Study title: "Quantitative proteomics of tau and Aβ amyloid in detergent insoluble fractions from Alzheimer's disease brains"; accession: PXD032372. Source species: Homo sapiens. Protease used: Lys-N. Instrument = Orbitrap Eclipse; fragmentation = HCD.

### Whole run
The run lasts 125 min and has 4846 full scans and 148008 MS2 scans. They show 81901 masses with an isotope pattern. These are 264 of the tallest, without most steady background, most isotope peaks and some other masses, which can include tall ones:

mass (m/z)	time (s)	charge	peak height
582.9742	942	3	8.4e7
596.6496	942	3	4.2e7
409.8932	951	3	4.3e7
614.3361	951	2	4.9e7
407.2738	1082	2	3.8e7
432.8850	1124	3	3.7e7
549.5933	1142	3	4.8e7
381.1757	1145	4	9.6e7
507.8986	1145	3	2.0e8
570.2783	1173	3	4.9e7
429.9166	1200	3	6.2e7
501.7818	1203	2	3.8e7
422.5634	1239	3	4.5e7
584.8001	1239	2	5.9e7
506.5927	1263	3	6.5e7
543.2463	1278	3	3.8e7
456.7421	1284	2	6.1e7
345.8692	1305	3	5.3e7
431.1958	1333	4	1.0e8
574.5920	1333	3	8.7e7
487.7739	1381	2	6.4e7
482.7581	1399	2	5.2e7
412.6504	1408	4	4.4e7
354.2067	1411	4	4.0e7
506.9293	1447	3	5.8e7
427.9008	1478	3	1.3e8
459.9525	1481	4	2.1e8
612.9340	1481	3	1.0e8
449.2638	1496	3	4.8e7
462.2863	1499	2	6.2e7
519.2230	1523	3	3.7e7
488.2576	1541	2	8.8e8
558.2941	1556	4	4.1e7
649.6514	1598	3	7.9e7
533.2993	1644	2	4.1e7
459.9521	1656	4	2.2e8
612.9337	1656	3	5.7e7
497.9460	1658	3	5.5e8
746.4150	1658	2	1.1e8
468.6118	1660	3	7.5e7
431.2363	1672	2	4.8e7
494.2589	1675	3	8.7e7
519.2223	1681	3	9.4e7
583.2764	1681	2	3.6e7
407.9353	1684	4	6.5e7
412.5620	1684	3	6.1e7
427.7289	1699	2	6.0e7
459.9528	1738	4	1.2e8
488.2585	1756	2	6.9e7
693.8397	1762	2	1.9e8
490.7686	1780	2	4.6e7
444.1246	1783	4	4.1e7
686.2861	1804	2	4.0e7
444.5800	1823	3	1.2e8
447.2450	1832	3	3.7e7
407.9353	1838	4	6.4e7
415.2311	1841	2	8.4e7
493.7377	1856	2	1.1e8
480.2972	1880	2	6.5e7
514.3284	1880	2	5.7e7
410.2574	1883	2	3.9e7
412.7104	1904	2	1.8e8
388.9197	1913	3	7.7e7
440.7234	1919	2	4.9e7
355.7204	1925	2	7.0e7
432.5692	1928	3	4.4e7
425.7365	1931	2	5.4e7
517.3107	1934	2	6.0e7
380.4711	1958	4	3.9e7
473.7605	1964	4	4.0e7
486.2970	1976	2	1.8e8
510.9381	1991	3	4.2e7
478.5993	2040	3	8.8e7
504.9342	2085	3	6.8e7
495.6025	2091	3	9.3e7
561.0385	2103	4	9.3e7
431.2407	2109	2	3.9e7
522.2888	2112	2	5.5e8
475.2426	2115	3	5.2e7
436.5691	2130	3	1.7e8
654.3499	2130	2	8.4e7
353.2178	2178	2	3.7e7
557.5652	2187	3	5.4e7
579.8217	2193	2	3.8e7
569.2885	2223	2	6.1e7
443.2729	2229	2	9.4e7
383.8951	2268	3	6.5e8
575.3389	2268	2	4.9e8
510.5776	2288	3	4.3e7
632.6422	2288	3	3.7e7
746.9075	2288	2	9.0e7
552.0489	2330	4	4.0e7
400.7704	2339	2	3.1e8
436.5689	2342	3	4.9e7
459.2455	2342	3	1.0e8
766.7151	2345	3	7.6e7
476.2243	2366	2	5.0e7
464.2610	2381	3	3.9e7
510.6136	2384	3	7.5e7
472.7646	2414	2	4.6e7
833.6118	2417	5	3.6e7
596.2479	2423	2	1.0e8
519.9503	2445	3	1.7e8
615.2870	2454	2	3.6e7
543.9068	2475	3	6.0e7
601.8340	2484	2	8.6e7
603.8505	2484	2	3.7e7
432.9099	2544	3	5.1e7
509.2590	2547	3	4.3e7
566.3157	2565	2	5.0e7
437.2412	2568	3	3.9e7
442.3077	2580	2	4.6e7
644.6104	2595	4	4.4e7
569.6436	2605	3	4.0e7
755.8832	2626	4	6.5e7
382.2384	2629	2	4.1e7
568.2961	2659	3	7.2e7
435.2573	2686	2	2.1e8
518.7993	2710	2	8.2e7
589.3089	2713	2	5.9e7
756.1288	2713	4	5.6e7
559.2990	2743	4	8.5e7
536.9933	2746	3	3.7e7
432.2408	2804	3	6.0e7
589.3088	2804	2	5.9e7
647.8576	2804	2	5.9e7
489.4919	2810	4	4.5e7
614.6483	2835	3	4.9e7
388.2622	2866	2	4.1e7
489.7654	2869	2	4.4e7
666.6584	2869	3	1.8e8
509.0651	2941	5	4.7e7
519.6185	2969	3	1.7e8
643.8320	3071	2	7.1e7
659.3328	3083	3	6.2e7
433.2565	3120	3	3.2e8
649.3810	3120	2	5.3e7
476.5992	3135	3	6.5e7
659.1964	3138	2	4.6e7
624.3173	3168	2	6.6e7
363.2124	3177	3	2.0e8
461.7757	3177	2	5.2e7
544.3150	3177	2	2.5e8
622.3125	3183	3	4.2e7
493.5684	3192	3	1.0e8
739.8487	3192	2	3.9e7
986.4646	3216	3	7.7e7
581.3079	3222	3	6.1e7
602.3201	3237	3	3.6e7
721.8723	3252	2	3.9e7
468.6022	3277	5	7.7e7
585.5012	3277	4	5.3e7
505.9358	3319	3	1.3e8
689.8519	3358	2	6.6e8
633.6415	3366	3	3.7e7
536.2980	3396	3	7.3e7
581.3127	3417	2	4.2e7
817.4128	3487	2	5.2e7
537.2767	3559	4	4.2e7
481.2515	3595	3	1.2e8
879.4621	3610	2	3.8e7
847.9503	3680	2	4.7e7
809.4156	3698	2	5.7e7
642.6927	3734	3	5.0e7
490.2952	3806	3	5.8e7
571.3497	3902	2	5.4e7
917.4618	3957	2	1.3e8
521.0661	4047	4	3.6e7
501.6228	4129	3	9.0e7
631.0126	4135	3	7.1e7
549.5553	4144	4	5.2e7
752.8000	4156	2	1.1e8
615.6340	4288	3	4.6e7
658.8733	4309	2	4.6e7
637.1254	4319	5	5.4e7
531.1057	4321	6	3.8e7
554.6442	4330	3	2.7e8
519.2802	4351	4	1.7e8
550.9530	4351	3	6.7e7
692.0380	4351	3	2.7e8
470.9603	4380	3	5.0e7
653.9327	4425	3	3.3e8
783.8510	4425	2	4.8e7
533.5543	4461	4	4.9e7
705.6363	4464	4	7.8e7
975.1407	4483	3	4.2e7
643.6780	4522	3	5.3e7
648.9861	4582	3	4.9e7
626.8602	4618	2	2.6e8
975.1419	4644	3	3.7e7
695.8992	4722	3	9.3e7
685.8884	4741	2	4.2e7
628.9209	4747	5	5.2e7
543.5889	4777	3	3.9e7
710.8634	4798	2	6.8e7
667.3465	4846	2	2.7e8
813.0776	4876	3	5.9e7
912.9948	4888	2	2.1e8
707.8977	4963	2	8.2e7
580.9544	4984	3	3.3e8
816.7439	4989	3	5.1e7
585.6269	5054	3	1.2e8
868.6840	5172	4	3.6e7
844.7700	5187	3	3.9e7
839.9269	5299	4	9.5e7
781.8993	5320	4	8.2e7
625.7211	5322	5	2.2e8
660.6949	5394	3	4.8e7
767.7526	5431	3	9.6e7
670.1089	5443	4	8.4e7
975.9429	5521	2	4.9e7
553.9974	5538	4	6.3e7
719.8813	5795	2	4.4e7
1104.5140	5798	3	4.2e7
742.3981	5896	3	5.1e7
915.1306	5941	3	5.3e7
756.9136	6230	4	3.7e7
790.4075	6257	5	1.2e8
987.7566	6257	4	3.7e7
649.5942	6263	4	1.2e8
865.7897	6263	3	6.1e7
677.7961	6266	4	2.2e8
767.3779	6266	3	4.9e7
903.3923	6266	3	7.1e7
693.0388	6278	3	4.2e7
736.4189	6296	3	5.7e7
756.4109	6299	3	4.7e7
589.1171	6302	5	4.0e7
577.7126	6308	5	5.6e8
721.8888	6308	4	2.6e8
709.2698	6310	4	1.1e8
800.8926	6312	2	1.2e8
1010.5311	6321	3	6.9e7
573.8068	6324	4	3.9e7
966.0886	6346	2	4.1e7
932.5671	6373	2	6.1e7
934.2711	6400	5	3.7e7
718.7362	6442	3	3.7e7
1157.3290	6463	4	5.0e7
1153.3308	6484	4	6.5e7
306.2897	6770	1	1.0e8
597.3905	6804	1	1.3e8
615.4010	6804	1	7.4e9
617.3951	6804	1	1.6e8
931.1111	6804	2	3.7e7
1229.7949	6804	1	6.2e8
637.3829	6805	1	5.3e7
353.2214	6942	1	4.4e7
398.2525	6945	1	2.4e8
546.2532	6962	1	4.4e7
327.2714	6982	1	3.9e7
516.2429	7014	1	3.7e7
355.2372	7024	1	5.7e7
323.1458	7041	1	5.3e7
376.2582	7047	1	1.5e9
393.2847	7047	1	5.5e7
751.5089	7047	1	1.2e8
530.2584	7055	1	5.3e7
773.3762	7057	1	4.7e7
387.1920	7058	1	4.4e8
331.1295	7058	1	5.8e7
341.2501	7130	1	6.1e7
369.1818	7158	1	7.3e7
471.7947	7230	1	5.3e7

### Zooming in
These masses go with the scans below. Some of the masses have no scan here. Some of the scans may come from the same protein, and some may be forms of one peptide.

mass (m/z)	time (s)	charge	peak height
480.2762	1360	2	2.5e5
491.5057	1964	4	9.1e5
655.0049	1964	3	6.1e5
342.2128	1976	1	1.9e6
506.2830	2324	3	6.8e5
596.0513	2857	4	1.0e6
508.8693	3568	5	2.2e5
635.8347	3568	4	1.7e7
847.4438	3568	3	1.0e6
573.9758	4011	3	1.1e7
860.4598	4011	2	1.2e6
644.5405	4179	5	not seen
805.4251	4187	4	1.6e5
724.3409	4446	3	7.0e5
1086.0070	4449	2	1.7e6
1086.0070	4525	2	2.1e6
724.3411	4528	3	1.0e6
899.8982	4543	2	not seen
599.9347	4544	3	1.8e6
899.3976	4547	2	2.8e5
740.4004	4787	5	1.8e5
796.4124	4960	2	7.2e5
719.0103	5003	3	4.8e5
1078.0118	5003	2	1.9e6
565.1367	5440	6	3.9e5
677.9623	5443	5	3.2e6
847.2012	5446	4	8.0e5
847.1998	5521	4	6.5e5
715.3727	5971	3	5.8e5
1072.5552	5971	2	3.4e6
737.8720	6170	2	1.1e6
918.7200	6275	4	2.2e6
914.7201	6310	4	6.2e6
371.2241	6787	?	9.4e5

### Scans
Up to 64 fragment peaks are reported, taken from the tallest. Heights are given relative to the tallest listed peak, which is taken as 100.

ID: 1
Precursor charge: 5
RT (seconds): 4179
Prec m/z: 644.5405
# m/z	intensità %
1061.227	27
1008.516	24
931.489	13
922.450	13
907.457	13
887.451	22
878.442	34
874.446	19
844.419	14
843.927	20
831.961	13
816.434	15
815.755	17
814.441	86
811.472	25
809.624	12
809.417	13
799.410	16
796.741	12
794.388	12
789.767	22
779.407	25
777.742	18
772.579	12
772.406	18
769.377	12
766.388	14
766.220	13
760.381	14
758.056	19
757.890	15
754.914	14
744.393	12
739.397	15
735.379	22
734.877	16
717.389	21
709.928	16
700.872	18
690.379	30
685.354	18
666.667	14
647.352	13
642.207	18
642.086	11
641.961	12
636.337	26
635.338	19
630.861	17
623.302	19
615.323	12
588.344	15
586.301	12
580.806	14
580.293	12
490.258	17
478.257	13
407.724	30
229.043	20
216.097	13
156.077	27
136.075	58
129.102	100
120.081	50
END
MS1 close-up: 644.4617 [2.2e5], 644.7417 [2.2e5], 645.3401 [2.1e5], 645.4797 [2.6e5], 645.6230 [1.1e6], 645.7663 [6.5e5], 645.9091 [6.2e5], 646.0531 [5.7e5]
Candidates:
1) KRAASVRQNSATESAESIEIYIPEAQTRL	0.90
Fragment assignments: 814.441 (y7), 136.075 (Y immonium), 878.442 (b17-H2O^2), 407.724 (y7^2), 779.407 (b15^2), 1008.516 (b19^2), 887.451 (b17^2), 735.379 (b14-NH3^2), 717.389 (y6), 843.927 (b16^2), 734.877 (b14-H2O^2), 588.344 (y5)

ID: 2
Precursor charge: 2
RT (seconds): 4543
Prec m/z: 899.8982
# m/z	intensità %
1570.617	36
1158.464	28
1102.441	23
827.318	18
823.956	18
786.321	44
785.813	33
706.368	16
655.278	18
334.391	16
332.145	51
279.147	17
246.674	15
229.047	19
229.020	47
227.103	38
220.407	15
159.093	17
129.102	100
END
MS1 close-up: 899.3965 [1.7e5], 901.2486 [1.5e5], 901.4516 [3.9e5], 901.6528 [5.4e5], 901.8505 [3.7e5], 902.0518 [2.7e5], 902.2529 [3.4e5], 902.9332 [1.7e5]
Candidates:
1) KVPEWC(cam)LDDWHPSE at M+1	0.90
Fragment assignments: 332.145 (y3), 786.321 (y12^2 13C), 1570.617 (y12), 785.813 (y12^2), 1158.464 (y9), 655.278 (y5), 159.093 (W immonium)

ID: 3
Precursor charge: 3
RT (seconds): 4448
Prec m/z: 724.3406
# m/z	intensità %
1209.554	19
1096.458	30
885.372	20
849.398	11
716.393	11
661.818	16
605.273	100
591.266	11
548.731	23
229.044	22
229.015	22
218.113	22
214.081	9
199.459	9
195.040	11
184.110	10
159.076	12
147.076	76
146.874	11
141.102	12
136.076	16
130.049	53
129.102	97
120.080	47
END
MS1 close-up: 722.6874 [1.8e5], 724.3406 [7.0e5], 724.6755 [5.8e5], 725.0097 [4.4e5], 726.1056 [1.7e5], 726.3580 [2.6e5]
Candidates:
1) KSFC(cam)SM(ox)AGPNLIAIGSSESAQ	0.90
Fragment assignments: 605.273 (b11^2), 147.076 (y1), 130.049 (y1-NH3), 120.080 (F immonium), 1096.458 (b10), 548.731 (b10^2), 218.113 (y2), 885.372 (b8), 1209.554 (b11), 661.818 (b12^2), 159.076 (SA internal), 849.398 (y9)

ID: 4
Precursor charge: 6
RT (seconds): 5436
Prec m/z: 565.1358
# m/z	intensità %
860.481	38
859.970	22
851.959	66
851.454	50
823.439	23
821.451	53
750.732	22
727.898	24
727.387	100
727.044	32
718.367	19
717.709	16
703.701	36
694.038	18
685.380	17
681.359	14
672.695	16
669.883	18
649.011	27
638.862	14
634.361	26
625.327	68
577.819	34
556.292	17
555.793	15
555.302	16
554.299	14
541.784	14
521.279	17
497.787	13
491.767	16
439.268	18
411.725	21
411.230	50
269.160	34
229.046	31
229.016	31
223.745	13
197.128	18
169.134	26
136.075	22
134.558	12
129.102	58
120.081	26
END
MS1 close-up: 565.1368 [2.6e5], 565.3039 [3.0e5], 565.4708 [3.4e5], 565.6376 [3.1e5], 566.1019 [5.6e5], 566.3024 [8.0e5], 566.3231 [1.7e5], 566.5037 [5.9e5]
Candidates:
1) KRTNQRGAEILADTFKDYAVSTVPVADGLHL	0.90
Fragment assignments: 727.387 (b13^2), 625.327 (y6), 851.959 (b15^2 13C), 821.451 (y8), 411.230 (y8^2), 851.454 (b15^2), 269.160 (y2), 577.819 (b10^2), 727.044 (b19^3), 649.011 (b17^3), 169.134 (VP-CO internal), 120.081 (F immonium), 634.361 (b11^2), 136.075 (Y immonium), 197.128 (VP internal), 439.268 (y4), 669.883 (b12^2), 521.279 (b9^2), 554.299 (y5)

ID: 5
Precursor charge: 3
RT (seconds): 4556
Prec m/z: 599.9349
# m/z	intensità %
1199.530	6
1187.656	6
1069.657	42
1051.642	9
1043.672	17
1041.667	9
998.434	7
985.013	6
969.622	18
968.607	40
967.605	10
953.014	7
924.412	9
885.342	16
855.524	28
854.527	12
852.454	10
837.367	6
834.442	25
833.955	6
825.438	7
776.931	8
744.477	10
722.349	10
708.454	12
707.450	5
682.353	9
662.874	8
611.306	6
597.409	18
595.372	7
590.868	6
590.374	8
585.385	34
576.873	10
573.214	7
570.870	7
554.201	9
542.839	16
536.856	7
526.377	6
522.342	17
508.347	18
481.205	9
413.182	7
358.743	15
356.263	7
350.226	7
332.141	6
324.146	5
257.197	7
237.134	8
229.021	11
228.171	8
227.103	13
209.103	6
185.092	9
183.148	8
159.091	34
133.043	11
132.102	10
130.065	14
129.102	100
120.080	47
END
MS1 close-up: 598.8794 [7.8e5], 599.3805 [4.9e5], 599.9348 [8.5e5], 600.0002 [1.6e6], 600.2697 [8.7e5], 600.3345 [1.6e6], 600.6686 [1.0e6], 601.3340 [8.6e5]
Candidates:
1) KVPEWC(cam)LDDWHPSE	0.90
Fragment assignments: 159.091 (W immonium), 885.342 (y7), 133.043 (C(cam) immonium), 228.171 (b2), 998.434 (y8), 332.141 (y3)

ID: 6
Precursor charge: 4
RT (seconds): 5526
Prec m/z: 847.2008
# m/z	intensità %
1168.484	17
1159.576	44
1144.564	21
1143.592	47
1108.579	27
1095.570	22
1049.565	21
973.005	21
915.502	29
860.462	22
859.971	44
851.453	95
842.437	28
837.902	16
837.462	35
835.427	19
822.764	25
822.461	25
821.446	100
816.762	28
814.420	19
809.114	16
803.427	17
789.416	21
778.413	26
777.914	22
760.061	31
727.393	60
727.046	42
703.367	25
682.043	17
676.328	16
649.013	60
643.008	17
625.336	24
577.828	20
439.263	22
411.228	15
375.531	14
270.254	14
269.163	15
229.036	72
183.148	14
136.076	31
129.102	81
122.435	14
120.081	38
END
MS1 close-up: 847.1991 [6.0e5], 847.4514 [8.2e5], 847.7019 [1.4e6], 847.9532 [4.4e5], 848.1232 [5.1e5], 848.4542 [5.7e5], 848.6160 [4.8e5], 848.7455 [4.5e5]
The same neutral mass as scan 4, in a different charge state, but 2 min later. Recurring here: scan 4's b15^2, b17^3, b19^3, y2, y4, y6, y8 and y8^2.
Candidates:
1) KRTNQRGAEILADTFKDYAVSTVPVADGLHL	0.90
Fragment assignments: 821.446 (y8), 851.453 (b15^2), 727.393 (b13^2), 649.013 (b17^3), 727.046 (b19^3), 120.081 (F immonium), 136.076 (Y immonium), 760.061 (b20^3), 915.502 (b16^2), 842.437 (b15-H2O^2), 1108.579 (y11), 778.413 (b14^2 13C), 703.367 (b18^3), 822.764 (b22^3), 625.336 (y6), 439.263 (y4), 777.914 (b14^2), 973.005 (b17^2), 577.828 (b10^2), 803.427 (y8-H2O), 411.228 (y8^2), 269.163 (y2)

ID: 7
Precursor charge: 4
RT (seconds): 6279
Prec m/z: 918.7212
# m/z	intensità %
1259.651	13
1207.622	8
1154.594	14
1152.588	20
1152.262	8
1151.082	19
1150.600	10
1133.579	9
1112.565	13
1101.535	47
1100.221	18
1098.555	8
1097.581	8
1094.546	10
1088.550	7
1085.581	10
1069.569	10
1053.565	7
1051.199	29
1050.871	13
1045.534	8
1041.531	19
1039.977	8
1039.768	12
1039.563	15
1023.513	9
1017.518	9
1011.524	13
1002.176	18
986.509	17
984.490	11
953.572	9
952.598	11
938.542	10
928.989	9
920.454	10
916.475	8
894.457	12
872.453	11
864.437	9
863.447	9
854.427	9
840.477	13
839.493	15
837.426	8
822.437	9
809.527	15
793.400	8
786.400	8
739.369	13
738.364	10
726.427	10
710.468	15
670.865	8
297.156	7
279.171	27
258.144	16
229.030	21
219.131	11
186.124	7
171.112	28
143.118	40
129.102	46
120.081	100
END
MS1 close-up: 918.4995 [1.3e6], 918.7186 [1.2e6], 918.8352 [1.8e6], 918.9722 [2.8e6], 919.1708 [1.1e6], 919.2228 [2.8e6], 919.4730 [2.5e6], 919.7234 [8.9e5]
Candidates:
1) KLQLNIVEM(ox)KDENATLDGGDVLFTGREFFVGLS	0.90
Fragment assignments: 120.081 (F immonium), 1101.535 (y30^3), 1051.199 (b28^3 13C), 986.509 (b17^2), 258.144 (y3-H2O), 710.468 (b6), 809.527 (b7), 1050.871 (b28^3), 1112.565 (y10), 1011.524 (y9), 1259.651 (y11), 219.131 (y2), 872.453 (b15^2), 1085.581 (b9), 1094.546 (y10-H2O), 863.447 (b15-H2O^2), 928.989 (b16^2), 822.437 (y15^2), 786.400 (b13^2)

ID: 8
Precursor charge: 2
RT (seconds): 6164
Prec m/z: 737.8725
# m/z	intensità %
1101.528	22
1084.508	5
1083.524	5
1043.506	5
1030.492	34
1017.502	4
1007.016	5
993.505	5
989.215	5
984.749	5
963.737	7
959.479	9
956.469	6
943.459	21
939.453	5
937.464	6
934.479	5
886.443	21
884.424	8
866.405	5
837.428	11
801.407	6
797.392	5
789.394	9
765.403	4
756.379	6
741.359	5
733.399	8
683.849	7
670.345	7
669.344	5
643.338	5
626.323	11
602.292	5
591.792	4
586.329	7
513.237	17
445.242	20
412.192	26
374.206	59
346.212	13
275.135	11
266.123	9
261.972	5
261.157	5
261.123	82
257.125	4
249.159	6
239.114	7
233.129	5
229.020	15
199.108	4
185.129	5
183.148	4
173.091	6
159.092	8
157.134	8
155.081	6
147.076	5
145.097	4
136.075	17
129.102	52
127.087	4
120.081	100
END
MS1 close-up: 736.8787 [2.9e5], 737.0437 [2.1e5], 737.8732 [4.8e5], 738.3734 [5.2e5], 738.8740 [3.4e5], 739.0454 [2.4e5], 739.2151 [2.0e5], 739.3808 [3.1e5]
Candidates:
1) (ac)-AFLASGPYLTHQQ	0.99
Fragment assignments: 120.081 (F immonium), 261.123 (b2), 374.206 (b3), 1030.492 (y9), 412.192 (y3), 1101.528 (y10), 943.459 (y8), 886.443 (y7), 445.242 (b4), 513.237 (y4), 136.075 (Y immonium), 346.212 (a3), 275.135 (y2), 626.323 (y5), 266.123 (HQ internal), 157.134 (LA-CO internal), 239.114 (TH internal), 155.081 (GP internal), 1084.508 (y10-NH3), 233.129 (a2), 1083.524 (y10-H2O), 147.076 (y1), 261.157 (FL internal), 185.129 (LA internal), 257.125 (y2-H2O), 127.087 (GP-CO internal)

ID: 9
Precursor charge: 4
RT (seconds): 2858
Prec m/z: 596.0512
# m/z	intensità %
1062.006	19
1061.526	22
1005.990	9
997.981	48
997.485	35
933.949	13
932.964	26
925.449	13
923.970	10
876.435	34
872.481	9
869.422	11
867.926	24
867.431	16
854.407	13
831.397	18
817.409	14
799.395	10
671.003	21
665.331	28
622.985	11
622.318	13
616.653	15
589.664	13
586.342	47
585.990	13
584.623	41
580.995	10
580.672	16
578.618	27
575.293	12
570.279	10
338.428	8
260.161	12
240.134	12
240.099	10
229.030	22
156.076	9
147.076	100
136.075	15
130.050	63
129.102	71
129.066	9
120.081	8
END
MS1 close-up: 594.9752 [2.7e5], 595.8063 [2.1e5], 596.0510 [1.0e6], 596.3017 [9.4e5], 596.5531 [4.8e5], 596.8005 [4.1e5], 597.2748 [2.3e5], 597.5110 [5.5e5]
Candidates:
1) KQTMQVDEHARPQTTLEQLQ	0.90
Fragment assignments: 147.076 (y1), 130.050 (y1-NH3), 997.981 (b17^2 13C), 584.623 (b15^3), 997.485 (b17^2), 876.435 (b15^2), 665.331 (b17^3), 932.964 (b16^2), 867.926 (b15-NH3^2), 1061.526 (b18^2), 831.397 (b7), 867.431 (b15-H2O^2), 622.318 (b16^3), 240.134 (b2-NH3), 260.161 (y2), 923.970 (b16-H2O^2), 129.066 (y1-H2O), 120.081 (b2-H2O^2)

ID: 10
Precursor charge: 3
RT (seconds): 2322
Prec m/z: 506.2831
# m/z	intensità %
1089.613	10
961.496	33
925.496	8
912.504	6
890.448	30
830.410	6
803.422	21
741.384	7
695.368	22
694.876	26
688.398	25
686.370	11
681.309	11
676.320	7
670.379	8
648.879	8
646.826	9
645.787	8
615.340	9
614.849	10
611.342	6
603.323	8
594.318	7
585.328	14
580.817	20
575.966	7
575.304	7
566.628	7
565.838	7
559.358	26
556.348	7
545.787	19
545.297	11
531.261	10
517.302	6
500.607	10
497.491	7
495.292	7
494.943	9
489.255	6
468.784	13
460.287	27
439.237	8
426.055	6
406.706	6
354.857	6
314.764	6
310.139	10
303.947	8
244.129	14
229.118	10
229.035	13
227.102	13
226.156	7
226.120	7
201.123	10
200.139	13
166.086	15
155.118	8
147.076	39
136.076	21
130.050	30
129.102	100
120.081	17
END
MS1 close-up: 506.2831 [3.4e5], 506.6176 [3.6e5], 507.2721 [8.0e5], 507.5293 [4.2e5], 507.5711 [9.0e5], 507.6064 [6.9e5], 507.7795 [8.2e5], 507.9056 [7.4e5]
Candidates:
1) KDIAKASDEVTRLA	0.99
Fragment assignments: 961.496 (y9), 890.448 (y8), 460.287 (y4), 559.358 (y5), 694.876 (y13^2), 688.398 (y6), 803.422 (y7), 580.817 (y11^2), 244.129 (b2), 227.102 (b2-NH3), 686.370 (y13-NH3^2), 545.297 (y10^2), 500.607 (precursor-NH3^3), 670.379 (y6-H2O), 556.348 (b5), 226.120 (b2-H2O), 406.706 (b8-NH3^2)

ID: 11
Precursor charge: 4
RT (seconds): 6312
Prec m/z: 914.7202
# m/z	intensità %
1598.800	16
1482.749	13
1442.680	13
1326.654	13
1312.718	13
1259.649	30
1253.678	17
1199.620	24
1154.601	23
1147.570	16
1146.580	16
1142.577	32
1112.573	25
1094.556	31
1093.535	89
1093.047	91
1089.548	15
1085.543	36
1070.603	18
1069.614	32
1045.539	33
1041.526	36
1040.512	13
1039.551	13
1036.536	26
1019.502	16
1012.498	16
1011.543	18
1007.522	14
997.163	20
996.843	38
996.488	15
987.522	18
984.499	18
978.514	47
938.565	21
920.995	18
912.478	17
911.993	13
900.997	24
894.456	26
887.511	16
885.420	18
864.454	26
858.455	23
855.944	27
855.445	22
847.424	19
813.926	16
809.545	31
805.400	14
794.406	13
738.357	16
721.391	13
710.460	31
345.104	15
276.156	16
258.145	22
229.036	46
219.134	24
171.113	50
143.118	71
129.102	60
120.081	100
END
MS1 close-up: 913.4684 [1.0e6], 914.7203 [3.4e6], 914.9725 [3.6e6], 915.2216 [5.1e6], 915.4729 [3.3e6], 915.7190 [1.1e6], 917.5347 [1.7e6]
Relative to scan 7, this peptide measures about 16.00 Da lighter. Recurring here: that scan's b6, y2, y9, y10 and y11. Moved by the same mass, divided by the ion's charge: that scan's b15^2 to 864.454, b16^2 to 920.995, b17^2 to 978.514, b28^3 to 1045.539.
Candidates:
1) KLQLNIVEMKDENATLDGGDVLFTGREFFVGLS	0.99
Fragment assignments: 120.081 (F immonium), 1093.047 (b20^2), 143.118 (GL-CO internal), 171.113 (GL internal), 978.514 (b17^2), 1045.539 (b28^3), 1069.614 (b9), 1142.577 (b21^2), 1094.556 (b29^3), 710.460 (b6), 1259.649 (y11), 855.944 (b15-NH3^2), 864.454 (b15^2), 1112.573 (y10), 219.134 (y2), 855.445 (b15-H2O^2), 258.145 (y3-H2O), 938.565 (b8), 1011.543 (y9), 920.995 (b16^2), 912.478 (b16-NH3^2), 276.156 (y3), 813.926 (b14^2), 1146.580 (b31^3), 345.104 (DGGD internal), 721.391 (b12^2), 1312.718 (b11), 911.993 (b16-H2O^2)

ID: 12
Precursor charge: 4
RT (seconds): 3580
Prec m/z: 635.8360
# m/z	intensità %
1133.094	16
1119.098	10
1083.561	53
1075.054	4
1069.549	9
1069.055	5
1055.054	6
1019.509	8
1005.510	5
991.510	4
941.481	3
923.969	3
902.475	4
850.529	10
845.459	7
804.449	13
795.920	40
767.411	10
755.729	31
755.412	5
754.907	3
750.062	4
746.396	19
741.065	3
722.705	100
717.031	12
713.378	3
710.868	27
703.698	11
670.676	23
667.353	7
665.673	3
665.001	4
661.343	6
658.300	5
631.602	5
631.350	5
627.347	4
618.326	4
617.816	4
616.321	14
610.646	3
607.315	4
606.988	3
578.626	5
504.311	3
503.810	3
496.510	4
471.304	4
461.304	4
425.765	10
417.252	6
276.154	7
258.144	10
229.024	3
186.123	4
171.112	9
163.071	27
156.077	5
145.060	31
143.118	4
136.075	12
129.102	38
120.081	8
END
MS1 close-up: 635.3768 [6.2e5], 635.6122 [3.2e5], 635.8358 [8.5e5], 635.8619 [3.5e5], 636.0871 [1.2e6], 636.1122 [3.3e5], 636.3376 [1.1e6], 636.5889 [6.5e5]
Candidates:
1) KGEEVDVARAERQHQLYVGVLGS	0.90
Fragment assignments: 722.705 (b19^3), 1083.561 (b19^2), 755.729 (b20^3), 145.060 (y2-H2O), 163.071 (y2), 670.676 (b17^3), 1133.094 (b20^2), 616.321 (b16^3), 136.075 (Y immonium), 703.698 (b18^3), 258.144 (y3-H2O), 171.112 (VA internal), 276.154 (y3), 1005.510 (b17^2), 578.626 (b15^3), 658.300 (b6), 143.118 (VA-CO internal), 186.123 (b2)

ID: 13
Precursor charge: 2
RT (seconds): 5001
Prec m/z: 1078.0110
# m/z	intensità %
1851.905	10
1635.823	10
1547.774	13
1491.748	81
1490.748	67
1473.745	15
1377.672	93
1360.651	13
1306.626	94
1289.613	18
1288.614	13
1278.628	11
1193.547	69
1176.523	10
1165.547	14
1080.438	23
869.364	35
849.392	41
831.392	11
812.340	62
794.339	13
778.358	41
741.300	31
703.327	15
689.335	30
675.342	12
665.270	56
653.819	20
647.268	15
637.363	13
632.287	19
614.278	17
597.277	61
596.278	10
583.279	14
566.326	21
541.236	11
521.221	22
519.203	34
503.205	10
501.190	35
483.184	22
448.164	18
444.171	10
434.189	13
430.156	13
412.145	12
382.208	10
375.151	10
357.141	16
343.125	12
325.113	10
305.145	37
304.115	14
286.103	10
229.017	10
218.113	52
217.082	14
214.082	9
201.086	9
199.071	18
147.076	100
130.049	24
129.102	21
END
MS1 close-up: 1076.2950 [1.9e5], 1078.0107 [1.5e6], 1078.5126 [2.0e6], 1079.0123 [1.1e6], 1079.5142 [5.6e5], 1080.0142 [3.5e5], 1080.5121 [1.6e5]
Against scan 3, this peptide measures about 15.99 Da lighter. Shared peaks include that scan's y1, y2 and y9. Shifted by that mass, divided by the ion's charge: scan 3's b8 to 869.364, b11 to 1193.547, b11^2 to 597.277, b12^2 to 653.819.
Candidates:
1) KSFC(cam)SMAGPNLIAIGSSESAQ	0.99
Fragment assignments: 147.076 (y1), 1306.626 (b12), 1377.672 (b13), 1491.748 (b14 13C), 1193.547 (b11), 1490.748 (b14), 812.340 (b7), 597.277 (b11^2), 665.270 (y7), 218.113 (y2), 778.358 (y8), 849.392 (y9), 305.145 (y3), 869.364 (b8), 741.300 (b6), 689.335 (b13^2), 130.049 (y1-NH3), 521.221 (y5), 653.819 (b12^2), 1289.613 (b12-NH3), 199.071 (SE-H2O internal), 1473.745 (b14-NH3), 647.268 (y7-H2O), 1165.547 (a11), 217.082 (SE internal), 304.115 (SSE internal), 1288.614 (b12-H2O), 434.189 (y4), 794.339 (b7-H2O), 1547.774 (b15), 1360.651 (b13-NH3), 1278.628 (a12), 831.392 (y9-H2O), 286.103 (SSE-H2O internal), 382.208 (GPNL internal), 375.151 (SESA internal), 1176.523 (b11-NH3), 503.205 (y5-H2O), 201.086 (y2-NH3)

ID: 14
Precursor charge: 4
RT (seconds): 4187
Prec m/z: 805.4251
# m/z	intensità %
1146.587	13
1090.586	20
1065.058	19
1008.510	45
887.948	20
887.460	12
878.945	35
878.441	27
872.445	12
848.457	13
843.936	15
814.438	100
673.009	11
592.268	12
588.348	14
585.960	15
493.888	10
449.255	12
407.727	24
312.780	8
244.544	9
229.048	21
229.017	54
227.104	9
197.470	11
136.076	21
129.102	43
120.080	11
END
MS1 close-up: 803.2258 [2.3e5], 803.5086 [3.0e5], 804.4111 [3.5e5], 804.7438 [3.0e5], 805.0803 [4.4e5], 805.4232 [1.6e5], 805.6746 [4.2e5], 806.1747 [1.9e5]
Same neutral mass as scan 1, at another charge and at about the same time. Shared peaks include that scan's b16^2, b17^2, b19^2, y5, y7 and y7^2.
Candidates:
1) KRAASVRQNSATESAESIEIYIPEAQTRL	0.90
Fragment assignments: 814.438 (y7), 1008.510 (b19^2), 878.945 (b17-NH3^2), 878.441 (b17-H2O^2), 407.727 (y7^2), 136.076 (Y immonium), 1090.586 (y9), 1065.058 (b20^2), 843.936 (b16^2), 588.348 (y5), 1146.587 (b21^2), 887.460 (b17^2), 227.104 (PE internal)

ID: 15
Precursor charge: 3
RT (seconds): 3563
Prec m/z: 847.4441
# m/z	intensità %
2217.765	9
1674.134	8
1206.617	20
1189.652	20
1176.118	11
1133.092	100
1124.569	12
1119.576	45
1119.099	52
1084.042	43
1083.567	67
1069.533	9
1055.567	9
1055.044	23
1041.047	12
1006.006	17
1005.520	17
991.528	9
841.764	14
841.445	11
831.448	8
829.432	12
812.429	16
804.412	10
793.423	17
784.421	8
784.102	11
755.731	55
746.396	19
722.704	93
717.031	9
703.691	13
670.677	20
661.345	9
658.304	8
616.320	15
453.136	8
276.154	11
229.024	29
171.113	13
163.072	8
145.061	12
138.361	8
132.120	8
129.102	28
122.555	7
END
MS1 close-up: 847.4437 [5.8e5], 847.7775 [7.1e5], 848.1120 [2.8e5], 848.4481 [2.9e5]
The same neutral mass as scan 12, at another charge and at about the same time. Shared peaks include scan 12's b6, b17^2, b19^2, b20^2, y2 and y3.
Candidates:
1) KGEEVDVARAERQHQLYVGVLGS	0.90
Fragment assignments: 1133.092 (b20^2), 1083.567 (b19^2), 1055.044 (b18^2), 1206.617 (y22^2), 1189.652 (b21^2), 1005.520 (b17^2), 841.764 (precursor-NH3^3), 1124.569 (b20-NH3^2), 145.061 (y2-H2O), 276.154 (y3), 841.445 (precursor-H2O^3), 1055.567 (b10), 163.072 (y2), 658.304 (b6)

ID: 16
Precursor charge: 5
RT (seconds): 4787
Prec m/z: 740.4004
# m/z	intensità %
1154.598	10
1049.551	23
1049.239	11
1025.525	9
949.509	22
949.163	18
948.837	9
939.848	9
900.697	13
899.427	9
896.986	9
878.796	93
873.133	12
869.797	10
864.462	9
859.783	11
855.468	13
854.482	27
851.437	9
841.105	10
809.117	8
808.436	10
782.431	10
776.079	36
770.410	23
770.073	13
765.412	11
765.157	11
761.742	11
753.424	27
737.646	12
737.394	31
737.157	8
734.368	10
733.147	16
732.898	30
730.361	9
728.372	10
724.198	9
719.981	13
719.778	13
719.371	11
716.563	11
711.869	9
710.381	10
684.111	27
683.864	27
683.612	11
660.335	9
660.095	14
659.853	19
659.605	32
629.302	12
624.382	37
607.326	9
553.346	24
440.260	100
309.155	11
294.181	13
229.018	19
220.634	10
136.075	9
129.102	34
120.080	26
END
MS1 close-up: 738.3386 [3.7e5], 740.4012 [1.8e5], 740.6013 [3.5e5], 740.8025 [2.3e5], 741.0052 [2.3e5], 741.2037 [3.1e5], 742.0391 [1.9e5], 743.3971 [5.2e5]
Candidates:
1) KLRRESWEREVKQLQEETPPGGPLTEALPPAR	0.90
Fragment assignments: 440.260 (y4), 878.796 (b22^3), 624.382 (y6), 776.079 (b18^3), 854.482 (y8), 753.424 (y7), 553.346 (y5), 309.155 (PPGG internal), 859.783 (b21^3), 1154.598 (b18-H2O^2), 808.436 (b19^3), 220.634 (y4^2), 1025.525 (b26^3), 948.837 (b24^3)

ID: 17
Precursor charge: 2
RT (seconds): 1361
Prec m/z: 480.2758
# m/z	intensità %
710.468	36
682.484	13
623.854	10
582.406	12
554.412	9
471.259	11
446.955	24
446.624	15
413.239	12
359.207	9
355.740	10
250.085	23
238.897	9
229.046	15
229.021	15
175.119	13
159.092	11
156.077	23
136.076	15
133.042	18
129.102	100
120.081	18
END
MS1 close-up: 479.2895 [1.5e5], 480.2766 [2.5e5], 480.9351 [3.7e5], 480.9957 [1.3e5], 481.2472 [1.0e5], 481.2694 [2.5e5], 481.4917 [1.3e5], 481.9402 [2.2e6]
Candidates:
1) KRALIQC(cam)A	0.55
Fragment assignments: 710.468 (b6), 250.085 (y2), 133.042 (C(cam) immonium), 582.406 (b5), 355.740 (b6^2), 554.412 (a5)

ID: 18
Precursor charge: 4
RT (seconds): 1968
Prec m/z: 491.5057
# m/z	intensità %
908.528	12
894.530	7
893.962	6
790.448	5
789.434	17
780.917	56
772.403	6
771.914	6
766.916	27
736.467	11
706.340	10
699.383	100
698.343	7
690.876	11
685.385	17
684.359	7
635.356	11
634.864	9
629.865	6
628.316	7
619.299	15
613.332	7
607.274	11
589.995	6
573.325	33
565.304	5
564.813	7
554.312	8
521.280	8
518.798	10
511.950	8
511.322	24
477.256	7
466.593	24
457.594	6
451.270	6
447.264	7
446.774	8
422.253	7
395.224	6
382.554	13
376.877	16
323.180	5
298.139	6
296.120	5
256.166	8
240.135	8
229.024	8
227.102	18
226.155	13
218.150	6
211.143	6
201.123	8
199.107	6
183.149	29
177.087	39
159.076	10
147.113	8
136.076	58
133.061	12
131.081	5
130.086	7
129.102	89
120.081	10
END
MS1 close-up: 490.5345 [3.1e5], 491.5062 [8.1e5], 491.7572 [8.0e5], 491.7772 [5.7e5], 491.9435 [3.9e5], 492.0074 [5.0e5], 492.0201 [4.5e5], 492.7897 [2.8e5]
Candidates:
1) KGHVLLHRTPEEYPESA	0.90
Fragment assignments: 699.383 (b12^2), 136.076 (Y immonium), 780.917 (b13^2), 177.087 (y2), 466.593 (b12^3), 690.876 (b12-NH3^2), 159.076 (y2-H2O), 634.864 (b11^2), 422.253 (b4), 893.962 (b15^2), 772.403 (b13-NH3^2), 771.914 (b13-H2O^2), 323.180 (b3)

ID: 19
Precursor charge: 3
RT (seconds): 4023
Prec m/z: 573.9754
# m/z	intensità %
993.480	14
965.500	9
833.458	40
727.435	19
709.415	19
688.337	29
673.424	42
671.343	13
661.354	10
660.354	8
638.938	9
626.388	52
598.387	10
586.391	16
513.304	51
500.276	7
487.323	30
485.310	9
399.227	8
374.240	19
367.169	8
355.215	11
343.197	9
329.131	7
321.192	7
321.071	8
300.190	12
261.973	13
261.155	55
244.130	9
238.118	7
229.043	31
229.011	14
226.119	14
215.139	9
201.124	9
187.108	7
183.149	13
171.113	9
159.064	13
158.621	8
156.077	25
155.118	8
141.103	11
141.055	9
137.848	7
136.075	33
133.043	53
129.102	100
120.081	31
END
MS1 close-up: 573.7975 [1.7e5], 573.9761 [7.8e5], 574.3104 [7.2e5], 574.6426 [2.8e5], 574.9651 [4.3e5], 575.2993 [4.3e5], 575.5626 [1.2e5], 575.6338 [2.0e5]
Candidates:
1) KVDGLLTC(cam)C(cam)SVLINK	0.99
Fragment assignments: 129.102 (y1-H2O), 261.155 (y2), 133.043 (C(cam) immonium), 626.388 (b6), 513.304 (b5), 673.424 (y6), 833.458 (y7), 487.323 (y4), 374.240 (y3), 727.435 (b7), 586.391 (y5), 993.480 (y8), 300.190 (SVL internal), 355.215 (b7-H2O^2), 244.130 (y2-NH3), 485.310 (a5), 171.113 (GL internal), 215.139 (LT internal), 343.197 (b3), 399.227 (DGLL internal), 321.071 (C(cam)C(cam) internal), 187.108 (SV internal)

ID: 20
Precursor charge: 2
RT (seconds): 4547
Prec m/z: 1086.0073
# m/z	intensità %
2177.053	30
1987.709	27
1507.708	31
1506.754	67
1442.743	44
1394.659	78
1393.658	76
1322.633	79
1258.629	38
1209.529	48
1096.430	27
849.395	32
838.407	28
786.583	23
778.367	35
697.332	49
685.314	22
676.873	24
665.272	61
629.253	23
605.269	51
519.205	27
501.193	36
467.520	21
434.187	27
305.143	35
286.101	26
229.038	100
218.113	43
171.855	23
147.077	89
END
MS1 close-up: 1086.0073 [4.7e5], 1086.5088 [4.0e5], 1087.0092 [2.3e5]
Same neutral mass as scan 3, in a different charge state, but 2 min later. Recurring here: that scan's b11, b11^2, y1, y2 and y9.
Candidates:
1) KSFC(cam)SM(ox)AGPNLIAIGSSESAQ	0.90
Fragment assignments: 147.077 (y1), 1322.633 (b12), 1394.659 (b13 13C), 1393.658 (b13), 1506.754 (b14), 665.272 (y7), 605.269 (b11^2), 697.332 (b13^2), 1209.529 (b11), 1442.743 (b14-CH4SO), 218.113 (y2), 1258.629 (b12-CH4SO), 778.367 (y8), 305.143 (y3), 849.395 (y9), 434.187 (y4)

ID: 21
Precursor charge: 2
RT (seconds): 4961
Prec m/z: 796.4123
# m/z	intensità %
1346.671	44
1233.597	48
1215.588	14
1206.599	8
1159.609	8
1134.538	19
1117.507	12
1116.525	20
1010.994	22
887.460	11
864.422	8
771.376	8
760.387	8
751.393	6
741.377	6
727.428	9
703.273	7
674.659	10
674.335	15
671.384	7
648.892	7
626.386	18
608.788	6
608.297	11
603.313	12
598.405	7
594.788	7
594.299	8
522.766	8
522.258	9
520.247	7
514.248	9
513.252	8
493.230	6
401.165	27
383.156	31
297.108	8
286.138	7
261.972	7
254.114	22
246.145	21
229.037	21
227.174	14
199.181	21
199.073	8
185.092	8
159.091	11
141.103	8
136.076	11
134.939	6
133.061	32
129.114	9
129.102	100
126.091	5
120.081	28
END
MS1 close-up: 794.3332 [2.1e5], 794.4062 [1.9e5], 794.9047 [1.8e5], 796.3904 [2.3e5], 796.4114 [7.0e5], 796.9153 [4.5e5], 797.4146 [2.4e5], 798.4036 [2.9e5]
Compared with scan 19, the neutral mass is about 128.09 Da lighter. The peaks in common include scan 19's b6 and b7. Shifted by that mass: scan 19's y2 to 133.061 (y1 here), y3 to 246.145 (y2 here).
Candidates:
1) KVDGLLTC(cam)C(cam)SVLIN	0.99
Fragment assignments: 1233.597 (b11), 1346.671 (b12), 133.061 (y1), 246.145 (y2), 1116.525 (b10-H2O), 1134.538 (b10), 626.386 (b6), 1215.588 (b11-H2O), 1117.507 (b10-NH3), 608.297 (b11-H2O^2), 887.460 (b8), 727.428 (b7), 286.138 (DGL internal), 608.788 (b11-NH3^2)

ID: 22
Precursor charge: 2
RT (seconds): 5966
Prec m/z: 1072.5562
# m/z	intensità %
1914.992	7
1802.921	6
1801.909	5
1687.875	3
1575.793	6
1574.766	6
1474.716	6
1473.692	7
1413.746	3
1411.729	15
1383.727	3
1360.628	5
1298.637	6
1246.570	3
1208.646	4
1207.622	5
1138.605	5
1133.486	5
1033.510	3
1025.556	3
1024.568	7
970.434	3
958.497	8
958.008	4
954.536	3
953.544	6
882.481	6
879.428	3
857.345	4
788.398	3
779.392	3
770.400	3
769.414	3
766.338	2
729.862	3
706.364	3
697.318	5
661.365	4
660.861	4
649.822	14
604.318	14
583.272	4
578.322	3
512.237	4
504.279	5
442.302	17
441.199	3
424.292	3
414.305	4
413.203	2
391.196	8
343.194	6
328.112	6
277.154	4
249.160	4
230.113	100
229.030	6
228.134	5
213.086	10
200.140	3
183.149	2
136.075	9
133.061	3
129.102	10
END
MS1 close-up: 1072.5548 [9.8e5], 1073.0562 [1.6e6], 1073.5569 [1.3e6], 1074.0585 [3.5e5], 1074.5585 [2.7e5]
Candidates:
1) KLTVPDDIAANC(cam)IYLNIPN	0.99
Fragment assignments: 230.113 (y2), 442.302 (b4), 1411.729 (b13), 649.822 (b12^2), 213.086 (y2-NH3), 136.075 (Y immonium), 391.196 (YLN internal), 1914.992 (b17), 1024.568 (b10), 1473.692 (y13-NH3), 882.481 (b8), 1802.921 (b16 13C), 1298.637 (b12), 953.544 (b9), 328.112 (PDD internal), 1574.766 (b14), 343.194 (y3), 228.134 (LN internal), 504.279 (b10-NH3^2), 1138.605 (b11), 1801.909 (b16), 958.008 (b17^2), 277.154 (IY internal), 512.237 (PDDIA internal), 583.272 (PDDIAA internal), 249.160 (IY-CO internal), 414.305 (a4), 779.392 (b14-NH3^2), 769.414 (b7), 1687.875 (b15), 133.061 (y1), 424.292 (b4-H2O), 706.364 (b13^2), 200.140 (LN-CO internal), 441.199 (PDDI internal), 1383.727 (a13), 413.203 (TVPD internal)

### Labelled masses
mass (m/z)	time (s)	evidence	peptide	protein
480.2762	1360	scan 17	KRALIQC(cam)A (uncertain)	VCL, if the peptide is right
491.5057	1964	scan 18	KGHVLLHRTPEEYPESA	DDAH1
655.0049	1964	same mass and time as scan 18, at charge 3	KGHVLLHRTPEEYPESA	DDAH1
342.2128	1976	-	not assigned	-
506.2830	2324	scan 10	KDIAKASDEVTRLA	VCL
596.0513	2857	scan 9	KQTMQVDEHARPQTTLEQLQ	ACAA2
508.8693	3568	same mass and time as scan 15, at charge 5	KGEEVDVARAERQHQLYVGVLGS	DDAH1
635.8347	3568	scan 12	KGEEVDVARAERQHQLYVGVLGS	DDAH1
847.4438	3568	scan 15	KGEEVDVARAERQHQLYVGVLGS	DDAH1
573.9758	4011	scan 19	KVDGLLTC(cam)C(cam)SVLINK	DDAH1
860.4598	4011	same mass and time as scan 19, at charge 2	KVDGLLTC(cam)C(cam)SVLINK	DDAH1
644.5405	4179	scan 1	KRAASVRQNSATESAESIEIYIPEAQTRL	DLGAP1
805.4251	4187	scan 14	KRAASVRQNSATESAESIEIYIPEAQTRL	DLGAP1
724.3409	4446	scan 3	KSFC(cam)SM(ox)AGPNLIAIGSSESAQ	DDAH1
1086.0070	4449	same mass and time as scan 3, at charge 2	KSFC(cam)SM(ox)AGPNLIAIGSSESAQ	DDAH1
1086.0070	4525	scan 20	KSFC(cam)SM(ox)AGPNLIAIGSSESAQ	DDAH1
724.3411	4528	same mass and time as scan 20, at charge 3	KSFC(cam)SM(ox)AGPNLIAIGSSESAQ	DDAH1
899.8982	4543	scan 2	KVPEWC(cam)LDDWHPSE at M+1	NDUFB9
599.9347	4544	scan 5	KVPEWC(cam)LDDWHPSE	NDUFB9
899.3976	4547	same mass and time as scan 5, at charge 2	KVPEWC(cam)LDDWHPSE	NDUFB9
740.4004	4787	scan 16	KLRRESWEREVKQLQEETPPGGPLTEALPPAR	NDUFB9
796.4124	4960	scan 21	KVDGLLTC(cam)C(cam)SVLIN	DDAH1
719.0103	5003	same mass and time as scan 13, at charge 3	KSFC(cam)SMAGPNLIAIGSSESAQ	DDAH1
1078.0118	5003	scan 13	KSFC(cam)SMAGPNLIAIGSSESAQ	DDAH1
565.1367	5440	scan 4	KRTNQRGAEILADTFKDYAVSTVPVADGLHL	DDAH1
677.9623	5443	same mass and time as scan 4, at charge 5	KRTNQRGAEILADTFKDYAVSTVPVADGLHL	DDAH1
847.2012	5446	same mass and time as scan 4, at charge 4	KRTNQRGAEILADTFKDYAVSTVPVADGLHL	DDAH1
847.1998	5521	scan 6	KRTNQRGAEILADTFKDYAVSTVPVADGLHL	DDAH1
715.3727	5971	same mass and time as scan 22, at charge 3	KLTVPDDIAANC(cam)IYLNIPN	DDAH1
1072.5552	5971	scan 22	KLTVPDDIAANC(cam)IYLNIPN	DDAH1
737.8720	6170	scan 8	(ac)-AFLASGPYLTHQQ	NDUFB9
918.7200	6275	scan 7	KLQLNIVEM(ox)KDENATLDGGDVLFTGREFFVGLS	DDAH1
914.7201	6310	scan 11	KLQLNIVEMKDENATLDGGDVLFTGREFFVGLS	DDAH1
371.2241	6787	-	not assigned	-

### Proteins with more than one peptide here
- Scans 2, 5, 8 and 16: 3 peptides of NADH dehydrogenase [ubiquinone] 1 beta subcomplex subunit 9 (NDUFB9, Q9Y6M9). These scans cover residues 2-14, 98-111 and 127-158 of its 179 residues.
- Scans 3, 4, 6, 7, 11, 12, 13, 15, 18, 19, 20, 21 and 22: 8 peptides of N(G),N(G)-dimethylarginine dimethylaminohydrolase 1 (DDAH1, O94760). These scans cover residues 34-56, 111-195, 211-246 and 267-281 of its 285 residues.